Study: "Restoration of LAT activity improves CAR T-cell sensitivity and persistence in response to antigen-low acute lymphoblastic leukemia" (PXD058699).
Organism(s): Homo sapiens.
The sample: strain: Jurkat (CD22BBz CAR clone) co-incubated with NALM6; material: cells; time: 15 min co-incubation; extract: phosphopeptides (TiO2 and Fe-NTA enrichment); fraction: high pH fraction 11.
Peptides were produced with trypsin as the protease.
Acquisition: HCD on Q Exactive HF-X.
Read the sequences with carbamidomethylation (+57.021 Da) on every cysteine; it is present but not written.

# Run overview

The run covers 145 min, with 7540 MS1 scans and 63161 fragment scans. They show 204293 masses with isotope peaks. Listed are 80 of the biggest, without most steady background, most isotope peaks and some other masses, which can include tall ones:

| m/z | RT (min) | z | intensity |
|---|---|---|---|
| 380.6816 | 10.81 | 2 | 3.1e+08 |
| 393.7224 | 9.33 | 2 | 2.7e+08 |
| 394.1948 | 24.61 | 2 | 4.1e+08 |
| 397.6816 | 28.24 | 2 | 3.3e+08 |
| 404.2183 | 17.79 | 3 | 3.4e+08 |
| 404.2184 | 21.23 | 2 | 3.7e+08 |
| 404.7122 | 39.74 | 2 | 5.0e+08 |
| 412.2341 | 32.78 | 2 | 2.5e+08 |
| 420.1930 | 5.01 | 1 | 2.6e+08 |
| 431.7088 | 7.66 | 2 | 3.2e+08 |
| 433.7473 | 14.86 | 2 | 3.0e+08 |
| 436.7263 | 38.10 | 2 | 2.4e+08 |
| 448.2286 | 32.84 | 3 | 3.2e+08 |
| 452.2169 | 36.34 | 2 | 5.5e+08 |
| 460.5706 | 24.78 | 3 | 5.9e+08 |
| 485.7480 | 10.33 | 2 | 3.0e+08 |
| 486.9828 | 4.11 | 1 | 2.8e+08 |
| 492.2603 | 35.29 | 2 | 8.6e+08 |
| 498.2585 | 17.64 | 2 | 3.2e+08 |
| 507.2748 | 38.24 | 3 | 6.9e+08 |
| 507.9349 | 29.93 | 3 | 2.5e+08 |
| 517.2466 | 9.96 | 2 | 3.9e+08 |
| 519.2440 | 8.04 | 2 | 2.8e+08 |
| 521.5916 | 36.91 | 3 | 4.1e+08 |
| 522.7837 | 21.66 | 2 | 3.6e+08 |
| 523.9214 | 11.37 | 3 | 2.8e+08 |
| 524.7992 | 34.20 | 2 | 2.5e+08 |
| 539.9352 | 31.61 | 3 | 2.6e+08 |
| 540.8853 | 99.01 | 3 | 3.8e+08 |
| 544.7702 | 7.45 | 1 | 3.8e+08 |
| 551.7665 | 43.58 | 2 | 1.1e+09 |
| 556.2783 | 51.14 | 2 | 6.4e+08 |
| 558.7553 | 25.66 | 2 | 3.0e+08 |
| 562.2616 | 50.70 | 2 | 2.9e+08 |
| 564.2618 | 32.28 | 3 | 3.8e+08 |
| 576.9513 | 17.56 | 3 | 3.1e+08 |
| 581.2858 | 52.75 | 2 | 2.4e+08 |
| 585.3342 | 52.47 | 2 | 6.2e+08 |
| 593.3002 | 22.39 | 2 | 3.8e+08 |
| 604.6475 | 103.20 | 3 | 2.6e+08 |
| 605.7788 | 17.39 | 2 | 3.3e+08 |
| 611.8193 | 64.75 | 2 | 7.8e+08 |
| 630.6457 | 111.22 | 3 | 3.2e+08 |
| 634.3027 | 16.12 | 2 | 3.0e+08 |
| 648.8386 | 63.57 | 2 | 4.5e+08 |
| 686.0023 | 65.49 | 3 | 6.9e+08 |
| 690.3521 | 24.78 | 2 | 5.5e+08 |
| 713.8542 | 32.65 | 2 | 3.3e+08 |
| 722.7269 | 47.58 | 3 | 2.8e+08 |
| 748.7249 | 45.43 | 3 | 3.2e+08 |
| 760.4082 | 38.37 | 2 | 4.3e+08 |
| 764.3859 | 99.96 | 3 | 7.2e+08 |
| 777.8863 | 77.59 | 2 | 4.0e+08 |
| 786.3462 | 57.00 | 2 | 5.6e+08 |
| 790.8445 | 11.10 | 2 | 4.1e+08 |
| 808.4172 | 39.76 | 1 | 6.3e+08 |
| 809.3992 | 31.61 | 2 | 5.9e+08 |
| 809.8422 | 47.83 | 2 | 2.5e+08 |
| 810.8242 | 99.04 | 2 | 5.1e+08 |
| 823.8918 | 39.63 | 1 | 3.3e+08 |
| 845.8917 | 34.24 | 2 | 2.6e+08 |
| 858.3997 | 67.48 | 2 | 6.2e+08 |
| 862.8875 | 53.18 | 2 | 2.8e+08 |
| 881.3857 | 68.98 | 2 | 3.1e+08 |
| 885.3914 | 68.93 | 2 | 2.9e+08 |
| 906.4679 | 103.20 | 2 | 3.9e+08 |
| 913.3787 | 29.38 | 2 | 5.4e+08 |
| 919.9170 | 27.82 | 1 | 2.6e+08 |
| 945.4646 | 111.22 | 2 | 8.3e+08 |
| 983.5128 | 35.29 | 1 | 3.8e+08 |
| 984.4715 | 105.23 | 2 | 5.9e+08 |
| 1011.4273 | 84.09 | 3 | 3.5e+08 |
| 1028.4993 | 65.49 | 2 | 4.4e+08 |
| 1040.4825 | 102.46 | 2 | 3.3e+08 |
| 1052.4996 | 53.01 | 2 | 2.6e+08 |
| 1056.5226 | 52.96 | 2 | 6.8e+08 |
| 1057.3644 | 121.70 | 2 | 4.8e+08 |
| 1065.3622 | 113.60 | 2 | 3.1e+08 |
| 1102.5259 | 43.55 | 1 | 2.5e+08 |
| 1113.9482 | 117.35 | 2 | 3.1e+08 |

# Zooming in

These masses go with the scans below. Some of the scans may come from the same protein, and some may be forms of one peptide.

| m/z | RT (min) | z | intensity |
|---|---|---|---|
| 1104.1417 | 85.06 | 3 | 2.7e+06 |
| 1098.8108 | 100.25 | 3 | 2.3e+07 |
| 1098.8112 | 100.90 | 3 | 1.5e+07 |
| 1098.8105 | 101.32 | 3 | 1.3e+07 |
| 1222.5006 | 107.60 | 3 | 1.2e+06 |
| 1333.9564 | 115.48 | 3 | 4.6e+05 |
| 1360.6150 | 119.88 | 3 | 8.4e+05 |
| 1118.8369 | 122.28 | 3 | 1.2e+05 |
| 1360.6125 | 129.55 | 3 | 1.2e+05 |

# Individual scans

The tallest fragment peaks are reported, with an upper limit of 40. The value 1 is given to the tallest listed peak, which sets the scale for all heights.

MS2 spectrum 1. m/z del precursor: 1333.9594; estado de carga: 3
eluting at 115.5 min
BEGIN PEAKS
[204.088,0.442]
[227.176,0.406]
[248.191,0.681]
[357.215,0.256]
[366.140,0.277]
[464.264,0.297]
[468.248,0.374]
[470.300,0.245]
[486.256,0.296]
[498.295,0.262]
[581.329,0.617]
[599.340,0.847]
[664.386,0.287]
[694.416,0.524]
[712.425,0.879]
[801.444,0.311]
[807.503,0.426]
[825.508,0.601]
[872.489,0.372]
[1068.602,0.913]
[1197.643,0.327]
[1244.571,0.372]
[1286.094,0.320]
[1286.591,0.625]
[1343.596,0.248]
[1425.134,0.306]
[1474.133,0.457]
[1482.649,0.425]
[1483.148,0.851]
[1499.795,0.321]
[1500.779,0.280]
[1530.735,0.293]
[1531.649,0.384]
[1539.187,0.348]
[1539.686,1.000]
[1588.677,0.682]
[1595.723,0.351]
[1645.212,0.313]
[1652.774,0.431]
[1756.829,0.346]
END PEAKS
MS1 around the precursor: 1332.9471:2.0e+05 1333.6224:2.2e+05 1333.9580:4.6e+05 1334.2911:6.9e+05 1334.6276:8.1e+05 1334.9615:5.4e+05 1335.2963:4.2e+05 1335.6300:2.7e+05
Annotated peaks: 227.18 -> b2 | 248.19 -> y2 | 357.22 -> int LTAA | 464.26 -> y4 | 470.30 -> b5 | 581.33 -> b6-H2O | 599.34 -> b6 | 664.39 -> y6 | 694.42 -> b7-H2O | 712.43 -> b7 | 801.44 -> y7 | 807.50 -> b8-H2O | 825.51 -> b8 | 872.49 -> y8 | 1068.60 -> y10 | 1197.64 -> y11 | 1244.57 -> y24++ | 1286.09 -> y25-H3PO4++ | 1286.59 -> y25-H3PO4++ iso1 | 1343.60 -> y26-H3PO4++ | 1425.13 -> y27-H3PO4++ | 1474.13 -> y27++ | 1482.65 -> y28-H3PO4++ | 1483.15 -> y28-H3PO4++ iso1 | 1531.65 -> y28++ | 1539.19 -> y29-H3PO4++ | 1539.69 -> y29-H3PO4++ iso1 | 1595.72 -> y30-H3PO4++
Best candidate: LLTAAELLLDYDT[+79.9663]GSEEAEEGAESSQEPVAHTVSEPK[+4.0251] - unlikely, 25% or LLTAAELLLDYDTGSEEAEEGAES[+79.9663]SQEPVAHTVSEPK[+4.0251] - unlikely, 25% or LLTAAELLLDYDTGSEEAEEGAESS[+79.9663]QEPVAHTVSEPK[+4.0251] - unlikely, 20% or LLTAAELLLDYDTGS[+79.9663]EEAEEGAESSQEPVAHTVSEPK[+4.0251] - unlikely, 15%

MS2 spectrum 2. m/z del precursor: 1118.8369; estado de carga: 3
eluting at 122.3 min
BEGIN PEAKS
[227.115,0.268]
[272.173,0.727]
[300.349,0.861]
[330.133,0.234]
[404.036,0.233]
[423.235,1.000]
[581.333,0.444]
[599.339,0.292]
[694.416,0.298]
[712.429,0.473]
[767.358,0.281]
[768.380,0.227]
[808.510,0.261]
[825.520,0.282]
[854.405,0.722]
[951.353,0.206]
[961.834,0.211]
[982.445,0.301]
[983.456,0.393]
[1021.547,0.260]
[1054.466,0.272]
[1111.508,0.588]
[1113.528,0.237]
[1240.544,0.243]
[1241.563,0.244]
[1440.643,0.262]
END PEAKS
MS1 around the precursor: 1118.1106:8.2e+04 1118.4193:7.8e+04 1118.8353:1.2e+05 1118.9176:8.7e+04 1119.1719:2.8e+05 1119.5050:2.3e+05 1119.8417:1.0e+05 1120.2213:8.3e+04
Annotated peaks: 227.12 -> y2 | 330.13 -> int EEA | 423.24 -> y4 | 581.33 -> b6-H2O | 599.34 -> b6 | 694.42 -> b7-H2O | 712.43 -> b7 | 767.36 -> y7 | 825.52 -> b8 | 854.41 -> y8 | 983.46 -> y9 | 1054.47 -> y10 | 1111.51 -> y11 | 1240.54 -> y12 | 1440.64 -> y14
Best candidate: LLTAAELLLDYDTGS[+79.9663]EEAEEGAESSQEPVAH - possible, 50% or LLTAAELLLDYDT[+79.9663]GSEEAEEGAESSQEPVAH - unlikely, 25% or LLTAAELLLDY[+79.9663]DTGSEEAEEGAESSQEPVAH - unlikely, 15%

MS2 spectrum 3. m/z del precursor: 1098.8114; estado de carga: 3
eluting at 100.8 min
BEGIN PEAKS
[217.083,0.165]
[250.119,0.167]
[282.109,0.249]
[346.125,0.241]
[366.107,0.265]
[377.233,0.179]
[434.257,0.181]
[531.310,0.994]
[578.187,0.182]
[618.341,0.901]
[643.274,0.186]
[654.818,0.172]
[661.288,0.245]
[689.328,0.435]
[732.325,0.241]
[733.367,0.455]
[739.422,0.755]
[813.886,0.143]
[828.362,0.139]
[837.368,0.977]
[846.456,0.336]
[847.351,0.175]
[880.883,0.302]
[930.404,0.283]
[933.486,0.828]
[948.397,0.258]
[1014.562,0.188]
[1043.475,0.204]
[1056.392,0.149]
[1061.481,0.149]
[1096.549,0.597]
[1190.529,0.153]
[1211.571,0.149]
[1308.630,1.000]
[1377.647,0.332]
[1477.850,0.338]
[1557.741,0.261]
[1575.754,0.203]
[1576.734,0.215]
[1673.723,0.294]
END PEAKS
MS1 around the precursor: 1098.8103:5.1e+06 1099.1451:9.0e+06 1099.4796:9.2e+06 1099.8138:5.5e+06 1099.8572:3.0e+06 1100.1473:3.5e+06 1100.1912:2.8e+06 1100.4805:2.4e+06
Annotated peaks: 217.08 -> int SE | 346.13 -> int SEE | 366.11 -> int PTS[+79.9663] | 377.23 -> y3 | 434.26 -> y4 | 531.31 -> y5 | 578.19 -> int PTS[+79.9663]PD | 618.34 -> y6 | 643.27 -> b6-H2O | 654.82 -> y12++ | 661.29 -> b6 | 689.33 -> y13-H3PO4++ | 732.33 -> b7 | 733.37 -> y7 | 828.36 -> y15-H2O++ | 837.37 -> y15++ | 846.46 -> y8 | 847.35 -> b8 | 880.88 -> y16++ | 933.49 -> y9 | 948.40 -> b9 | 1043.48 -> b10-H2O | 1061.48 -> b10 | 1096.55 -> y10 | 1190.53 -> b11 | 1211.57 -> y11 | 1308.63 -> y12 | 1377.65 -> y13-H3PO4 | 1575.75 -> y15-H3PO4 | 1673.72 -> y15
Best candidate: ALSEEMADTLEEGSASPTS[+79.9663]PDYSLDSPGPEK[+4.0251] - confident, 98%

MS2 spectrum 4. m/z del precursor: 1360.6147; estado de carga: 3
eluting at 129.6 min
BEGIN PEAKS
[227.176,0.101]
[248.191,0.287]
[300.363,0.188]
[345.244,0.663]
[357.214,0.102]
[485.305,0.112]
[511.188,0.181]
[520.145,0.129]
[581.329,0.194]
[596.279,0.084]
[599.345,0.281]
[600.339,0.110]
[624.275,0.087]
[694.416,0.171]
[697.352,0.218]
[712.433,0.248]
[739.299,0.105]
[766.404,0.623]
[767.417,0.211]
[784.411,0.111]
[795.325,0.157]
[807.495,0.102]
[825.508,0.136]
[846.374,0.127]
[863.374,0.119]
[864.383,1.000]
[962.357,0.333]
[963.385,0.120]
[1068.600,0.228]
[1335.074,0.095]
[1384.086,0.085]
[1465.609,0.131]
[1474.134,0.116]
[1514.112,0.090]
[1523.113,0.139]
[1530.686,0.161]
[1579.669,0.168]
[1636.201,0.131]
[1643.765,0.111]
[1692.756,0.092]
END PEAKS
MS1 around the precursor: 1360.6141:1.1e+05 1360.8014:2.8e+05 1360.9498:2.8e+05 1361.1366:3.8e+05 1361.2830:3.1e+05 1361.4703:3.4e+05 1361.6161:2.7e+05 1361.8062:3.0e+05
Annotated peaks: 227.18 -> b2 | 248.19 -> y2 | 357.21 -> int LTAA | 581.33 -> b6-H2O | 599.35 -> b6 | 694.42 -> b7-H2O | 712.43 -> b7 | 784.41 -> y7-NH3 | 807.50 -> b8-H2O | 825.51 -> b8 | 846.37 -> y15-NH3++ | 1068.60 -> y10 | 1514.11 -> y27++
Best candidate: LLTAAELLLDYDTGS[+79.9663]EEAEEGAESS[+79.9663]QEPVAHTVSEPK[+4.0251] - unlikely, 5% or LLTAAELLLDYDTGSEEAEEGAES[+79.9663]S[+79.9663]QEPVAHTVSEPK[+4.0251] - unlikely, 5% or LLTAAELLLDY[+79.9663]DTGSEEAEEGAESS[+79.9663]QEPVAHTVSEPK[+4.0251] - unlikely, 5% or LLTAAELLLDYDTGS[+79.9663]EEAEEGAES[+79.9663]SQEPVAHTVSEPK[+4.0251] - unlikely, 5% or something unlisted - likely, 80%

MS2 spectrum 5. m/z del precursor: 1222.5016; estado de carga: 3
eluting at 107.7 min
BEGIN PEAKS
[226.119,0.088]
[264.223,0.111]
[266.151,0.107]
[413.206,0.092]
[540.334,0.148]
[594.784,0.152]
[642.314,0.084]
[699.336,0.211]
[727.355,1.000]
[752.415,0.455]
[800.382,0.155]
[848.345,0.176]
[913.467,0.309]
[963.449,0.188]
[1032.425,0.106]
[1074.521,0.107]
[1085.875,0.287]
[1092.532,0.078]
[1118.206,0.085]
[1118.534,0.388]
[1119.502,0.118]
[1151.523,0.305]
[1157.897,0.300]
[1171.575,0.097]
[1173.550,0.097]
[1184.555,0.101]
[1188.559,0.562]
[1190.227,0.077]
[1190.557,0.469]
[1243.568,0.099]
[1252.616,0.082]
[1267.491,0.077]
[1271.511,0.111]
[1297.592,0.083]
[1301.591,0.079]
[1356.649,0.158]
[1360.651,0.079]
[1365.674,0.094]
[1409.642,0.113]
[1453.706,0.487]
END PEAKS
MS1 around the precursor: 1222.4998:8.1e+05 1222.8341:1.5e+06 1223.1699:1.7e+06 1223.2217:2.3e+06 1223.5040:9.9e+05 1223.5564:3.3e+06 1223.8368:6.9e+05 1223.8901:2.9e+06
Annotated peaks: 266.15 -> int PPA | 594.78 -> y10++ | 642.31 -> y5 | 699.34 -> y6 | 727.36 -> y13++ | 800.38 -> y7 | 963.45 -> y8 | 1188.56 -> y10 | 1356.65 -> y12 | 1453.71 -> y13
Best candidate: QASTGSELCS[+79.9663]PS[+79.9663]PGSGSFGEEPPAPQYTGPFCGR[+6.0201] - unlikely, 10% or QASTGS[+79.9663]ELCS[+79.9663]PSPGSGSFGEEPPAPQYTGPFCGR[+6.0201] - unlikely, 5% or QAS[+79.9663]TGSELCS[+79.9663]PSPGSGSFGEEPPAPQYTGPFCGR[+6.0201] - unlikely, 5% or QASTGS[+79.9663]ELCSPS[+79.9663]PGSGSFGEEPPAPQYTGPFCGR[+6.0201] - unlikely, 5% or something unlisted - likely, 75%

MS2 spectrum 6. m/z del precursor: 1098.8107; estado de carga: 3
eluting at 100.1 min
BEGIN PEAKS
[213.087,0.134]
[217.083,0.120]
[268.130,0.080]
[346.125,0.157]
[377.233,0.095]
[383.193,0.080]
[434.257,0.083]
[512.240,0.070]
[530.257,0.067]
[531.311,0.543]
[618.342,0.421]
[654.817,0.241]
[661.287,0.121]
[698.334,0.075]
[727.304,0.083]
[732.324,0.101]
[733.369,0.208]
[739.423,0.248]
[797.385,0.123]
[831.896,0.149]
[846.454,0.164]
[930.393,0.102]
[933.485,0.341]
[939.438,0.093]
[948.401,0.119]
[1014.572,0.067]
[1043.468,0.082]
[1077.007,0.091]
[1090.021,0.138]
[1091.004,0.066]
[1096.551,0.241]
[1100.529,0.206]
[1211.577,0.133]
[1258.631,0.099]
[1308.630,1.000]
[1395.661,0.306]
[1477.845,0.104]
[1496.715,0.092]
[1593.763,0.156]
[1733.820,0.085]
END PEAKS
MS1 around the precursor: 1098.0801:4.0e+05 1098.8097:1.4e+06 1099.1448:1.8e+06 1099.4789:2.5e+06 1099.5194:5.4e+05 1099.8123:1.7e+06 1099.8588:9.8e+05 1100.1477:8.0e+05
Same precursor as scan 3. A modification may sit on another residue here, which would move the fragments between the two sites. Recurring here: that scan's y6, y7, y8, y9, y10, y11, y12 and y12++.
Annotated peaks: 213.09 -> int PD | 217.08 -> int SE | 346.13 -> int SEE | 377.23 -> y3 | 383.19 -> b4-H2O | 434.26 -> y4 | 512.24 -> b5-H2O | 531.31 -> y5 | 618.34 -> y6 | 654.82 -> y12++ | 661.29 -> b6 | 698.33 -> y13++ | 732.32 -> b7 | 733.37 -> y7 | 797.39 -> y15++ | 831.90 -> y16-H3PO4++ | 846.45 -> y8 | 930.39 -> b9-H2O | 933.49 -> y9 | 939.44 -> y19-H3PO4++ | 948.40 -> b9 | 1043.47 -> b10-H2O | 1096.55 -> y10 | 1211.58 -> y11 | 1308.63 -> y12 | 1395.66 -> y13 | 1496.72 -> y14 | 1593.76 -> y15 | 1733.82 -> y17-H3PO4
Best candidate: ALSEEMADTLEEGSAS[+79.9663]PTSPDYSLDSPGPEK[+4.0251] - probable, 95% or ALSEEMADTLEEGS[+79.9663]ASPTSPDYSLDSPGPEK[+4.0251] - unlikely, 5%

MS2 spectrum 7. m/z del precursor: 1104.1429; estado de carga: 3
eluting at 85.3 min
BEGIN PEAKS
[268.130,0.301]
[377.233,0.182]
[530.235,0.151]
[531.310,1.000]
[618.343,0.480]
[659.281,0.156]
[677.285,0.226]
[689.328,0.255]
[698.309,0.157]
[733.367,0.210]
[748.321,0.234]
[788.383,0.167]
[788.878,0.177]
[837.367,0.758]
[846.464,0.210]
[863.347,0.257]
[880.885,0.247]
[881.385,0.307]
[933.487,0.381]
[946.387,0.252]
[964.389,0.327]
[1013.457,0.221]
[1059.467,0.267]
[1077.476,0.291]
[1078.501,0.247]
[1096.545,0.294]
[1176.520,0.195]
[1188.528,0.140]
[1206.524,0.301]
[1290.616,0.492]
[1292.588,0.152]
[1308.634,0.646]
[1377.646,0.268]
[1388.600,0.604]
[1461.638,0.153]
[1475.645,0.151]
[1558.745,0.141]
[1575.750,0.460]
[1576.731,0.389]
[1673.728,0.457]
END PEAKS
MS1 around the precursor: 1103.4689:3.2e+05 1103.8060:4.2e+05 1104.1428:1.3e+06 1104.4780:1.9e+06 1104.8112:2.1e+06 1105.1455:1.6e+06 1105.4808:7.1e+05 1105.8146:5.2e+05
Against scan 3, the neutral mass is about 15.99 Da heavier. The peaks in common include that scan's y7, y8, y9, y10, y12, y15, y15++ and y16++. Moved by the same mass: that scan's b6 to 677.29, b7 to 748.32, b8 to 863.35, b9 to 964.39, b10 to 1077.48.
Annotated peaks: 377.23 -> y3 | 531.31 -> y5 | 618.34 -> y6 | 659.28 -> b6-H2O | 677.29 -> b6 | 689.33 -> y13-H3PO4++ | 733.37 -> y7 | 748.32 -> b7 | 788.38 -> y15-H3PO4++ | 788.88 -> y15-H3PO4++ iso1 | 837.37 -> y15++ | 846.46 -> y8 | 863.35 -> b8 | 880.89 -> y16++ | 881.39 -> y16++ iso1 | 933.49 -> y9 | 946.39 -> b9-H2O | 964.39 -> b9 | 1059.47 -> b10-H2O | 1077.48 -> b10 | 1096.55 -> y10 | 1188.53 -> b11-H2O | 1206.52 -> b11 | 1290.62 -> y12-H2O | 1308.63 -> y12 | 1377.65 -> y13-H3PO4 | 1475.65 -> y13 | 1575.75 -> y15-H3PO4 | 1673.73 -> y15
Best candidate: ALSEEM[+15.9949]ADTLEEGSASPTS[+79.9663]PDYSLDSPGPEK[+4.0251] - likely, 65% or ALSEEM[+15.9949]ADTLEEGSASPTSPDYS[+79.9663]LDSPGPEK[+4.0251] - unlikely, 30%

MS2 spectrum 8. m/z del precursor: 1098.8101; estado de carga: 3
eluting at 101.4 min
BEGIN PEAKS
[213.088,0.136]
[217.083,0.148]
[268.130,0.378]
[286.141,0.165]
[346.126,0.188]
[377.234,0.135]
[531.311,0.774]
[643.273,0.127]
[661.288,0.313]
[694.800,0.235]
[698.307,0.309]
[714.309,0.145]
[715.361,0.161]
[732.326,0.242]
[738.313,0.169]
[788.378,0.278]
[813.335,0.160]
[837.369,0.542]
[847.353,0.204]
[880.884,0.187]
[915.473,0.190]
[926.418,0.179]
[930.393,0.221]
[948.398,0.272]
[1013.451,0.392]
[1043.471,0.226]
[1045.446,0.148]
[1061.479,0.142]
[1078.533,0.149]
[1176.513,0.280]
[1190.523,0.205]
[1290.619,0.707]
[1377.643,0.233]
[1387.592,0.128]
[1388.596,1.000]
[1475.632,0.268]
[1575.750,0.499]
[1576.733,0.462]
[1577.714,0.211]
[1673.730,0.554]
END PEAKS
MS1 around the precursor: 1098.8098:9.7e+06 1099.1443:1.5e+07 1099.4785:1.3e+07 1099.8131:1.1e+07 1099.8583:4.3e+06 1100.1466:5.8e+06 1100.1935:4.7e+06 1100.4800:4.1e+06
Same precursor as scan 6. A modification may sit on another residue here, which would move the fragments between the two sites. Recurring here: that scan's b6, b7, b9, y3 and y5.
Annotated peaks: 213.09 -> int PD | 217.08 -> int SE | 268.13 -> int SPT-H2O | 286.14 -> int SPT | 346.13 -> int SEE | 377.23 -> y3 | 531.31 -> y5 | 643.27 -> b6-H2O | 661.29 -> b6 | 694.80 -> y12++ | 698.31 -> y6 | 714.31 -> b7-H2O | 715.36 -> y7-H3PO4 | 732.33 -> b7 | 738.31 -> y13++ | 788.38 -> y15-H3PO4++ | 813.34 -> y7 | 837.37 -> y15++ | 847.35 -> b8 | 880.88 -> y16++ | 915.47 -> y9-H3PO4 | 926.42 -> y8 | 930.39 -> b9-H2O | 948.40 -> b9 | 1013.45 -> y9 | 1043.47 -> b10-H2O | 1061.48 -> b10 | 1078.53 -> y10-H3PO4 | 1176.51 -> y10 | 1190.52 -> b11 | 1290.62 -> y12-H3PO4 | 1377.64 -> y13-H3PO4 | 1388.60 -> y12 | 1475.63 -> y13 | 1575.75 -> y15-H3PO4 | 1673.73 -> y15
Best candidate: ALSEEMADTLEEGSASPTSPDYSLDS[+79.9663]PGPEK[+4.0251] - confident, 99%

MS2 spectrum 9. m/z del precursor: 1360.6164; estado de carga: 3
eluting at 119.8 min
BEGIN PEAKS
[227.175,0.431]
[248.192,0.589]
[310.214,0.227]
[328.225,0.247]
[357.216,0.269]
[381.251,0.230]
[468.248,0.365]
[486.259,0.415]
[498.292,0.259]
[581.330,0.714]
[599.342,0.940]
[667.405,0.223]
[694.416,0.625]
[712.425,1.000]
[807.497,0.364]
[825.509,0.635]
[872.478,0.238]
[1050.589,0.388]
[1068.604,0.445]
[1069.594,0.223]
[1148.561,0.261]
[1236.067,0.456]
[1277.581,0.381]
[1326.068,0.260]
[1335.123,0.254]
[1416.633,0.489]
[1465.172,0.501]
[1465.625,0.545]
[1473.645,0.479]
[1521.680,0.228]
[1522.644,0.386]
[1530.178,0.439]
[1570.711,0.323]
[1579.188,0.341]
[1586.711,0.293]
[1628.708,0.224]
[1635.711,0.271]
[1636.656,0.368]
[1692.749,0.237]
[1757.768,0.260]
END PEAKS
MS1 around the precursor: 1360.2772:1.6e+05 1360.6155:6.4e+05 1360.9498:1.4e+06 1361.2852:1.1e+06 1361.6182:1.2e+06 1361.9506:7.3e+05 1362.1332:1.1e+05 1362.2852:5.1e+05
Annotated peaks: 227.18 -> b2 | 248.19 -> y2 | 310.21 -> b3-H2O | 328.23 -> b3 | 357.22 -> int LTAA | 381.25 -> b4-H2O | 581.33 -> b6-H2O | 599.34 -> b6 | 694.42 -> b7-H2O | 712.43 -> b7 | 807.50 -> b8-H2O | 825.51 -> b8 | 872.48 -> y8 | 1050.59 -> y10-H2O | 1068.60 -> y10 | 1326.07 -> y25-H3PO4++ | 1635.71 -> y30-H3PO4++
Best candidate: LLTAAELLLDYDTGSEEAEEGAES[+79.9663]S[+79.9663]QEPVAHTVSEPK[+4.0251] - unlikely, 10% or LLTAAELLLDYDTGSEEAEEGAES[+79.9663]SQEPVAHTVS[+79.9663]EPK[+4.0251] - unlikely, 10% or LLTAAELLLDYDTGSEEAEEGAESS[+79.9663]QEPVAHTVS[+79.9663]EPK[+4.0251] - unlikely, 10% or LLTAAELLLDYDTGS[+79.9663]EEAEEGAES[+79.9663]SQEPVAHTVSEPK[+4.0251] - unlikely, 10% or something unlisted - possible, 60%

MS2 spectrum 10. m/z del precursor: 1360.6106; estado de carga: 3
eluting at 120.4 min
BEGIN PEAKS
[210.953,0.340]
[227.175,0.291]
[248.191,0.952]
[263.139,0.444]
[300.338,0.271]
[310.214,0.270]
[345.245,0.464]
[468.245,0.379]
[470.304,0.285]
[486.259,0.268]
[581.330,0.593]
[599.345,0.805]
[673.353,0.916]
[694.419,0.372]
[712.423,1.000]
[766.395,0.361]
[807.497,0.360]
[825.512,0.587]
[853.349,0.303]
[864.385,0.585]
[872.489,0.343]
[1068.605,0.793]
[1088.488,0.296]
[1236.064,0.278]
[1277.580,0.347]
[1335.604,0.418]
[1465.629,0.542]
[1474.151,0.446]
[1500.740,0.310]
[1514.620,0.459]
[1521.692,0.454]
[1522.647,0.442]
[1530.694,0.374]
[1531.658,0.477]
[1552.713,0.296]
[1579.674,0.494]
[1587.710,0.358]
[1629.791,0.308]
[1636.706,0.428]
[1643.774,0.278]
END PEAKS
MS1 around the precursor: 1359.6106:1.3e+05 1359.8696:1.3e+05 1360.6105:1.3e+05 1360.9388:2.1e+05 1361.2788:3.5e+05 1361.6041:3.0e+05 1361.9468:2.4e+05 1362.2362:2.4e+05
Annotated peaks: 227.18 -> b2 | 248.19 -> y2 | 310.21 -> b3-H2O | 470.30 -> b5 | 581.33 -> b6-H2O | 599.35 -> b6 | 694.42 -> b7-H2O | 712.42 -> b7 | 807.50 -> b8-H2O | 825.51 -> b8 | 872.49 -> y8 | 1068.61 -> y10 | 1522.65 -> y28-H3PO4++
Best candidate: LLTAAELLLDYDTGSEEAEEGAES[+79.9663]S[+79.9663]QEPVAHTVSEPK[+4.0251] - unlikely, 20% or LLTAAELLLDYDTGS[+79.9663]EEAEEGAES[+79.9663]SQEPVAHTVSEPK[+4.0251] - unlikely, 15% or LLTAAELLLDYDTGS[+79.9663]EEAEEGAESS[+79.9663]QEPVAHTVSEPK[+4.0251] - unlikely, 15% or LLTAAELLLDYDT[+79.9663]GSEEAEEGAES[+79.9663]SQEPVAHTVSEPK[+4.0251] - unlikely, 10% or something unlisted - possible, 40%

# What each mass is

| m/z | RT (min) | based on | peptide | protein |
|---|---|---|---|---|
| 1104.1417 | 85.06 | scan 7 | ALSEEM[+15.9949]ADTLEEGSASPTS[+79.9663]PDYSLDSPGPEK[+4.0251] (site uncertain) | SASH3 |
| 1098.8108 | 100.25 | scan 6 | ALSEEMADTLEEGSAS[+79.9663]PTSPDYSLDSPGPEK[+4.0251] (site uncertain) | SASH3 |
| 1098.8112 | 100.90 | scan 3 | ALSEEMADTLEEGSASPTS[+79.9663]PDYSLDSPGPEK[+4.0251] | SASH3 |
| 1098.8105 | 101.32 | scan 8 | ALSEEMADTLEEGSASPTSPDYSLDS[+79.9663]PGPEK[+4.0251] | SASH3 |
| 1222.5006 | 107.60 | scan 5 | QASTGSELCS[+79.9663]PS[+79.9663]PGSGSFGEEPPAPQYTGPFCGR[+6.0201] (only a guess) | SASH3, if the peptide is right |
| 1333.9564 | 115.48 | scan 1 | LLTAAELLLDYDT[+79.9663]GSEEAEEGAESSQEPVAHTVSEPK[+4.0251] (site uncertain) | SASH3 |
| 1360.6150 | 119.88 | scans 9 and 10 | LLTAAELLLDYDTGSEEAEEGAES[+79.9663]S[+79.9663]QEPVAHTVSEPK[+4.0251] (only a guess) | SASH3, if the peptide is right |
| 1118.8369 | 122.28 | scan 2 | LLTAAELLLDYDTGS[+79.9663]EEAEEGAESSQEPVAH (site uncertain) | SASH3 |
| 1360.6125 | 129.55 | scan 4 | LLTAAELLLDYDTGS[+79.9663]EEAEEGAESS[+79.9663]QEPVAHTVSEPK[+4.0251] (only a guess) | SASH3, if the peptide is right |

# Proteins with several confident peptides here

- Scans 1, 2, 3, 6, 7 and 8: 3 peptides of SAM and SH3 domain-containing protein 3 (SASH3, O75995). These scans cover residues 95-125 and 306-342 of its 380 residues. Scans 4, 5, 9 and 10 may belong here too.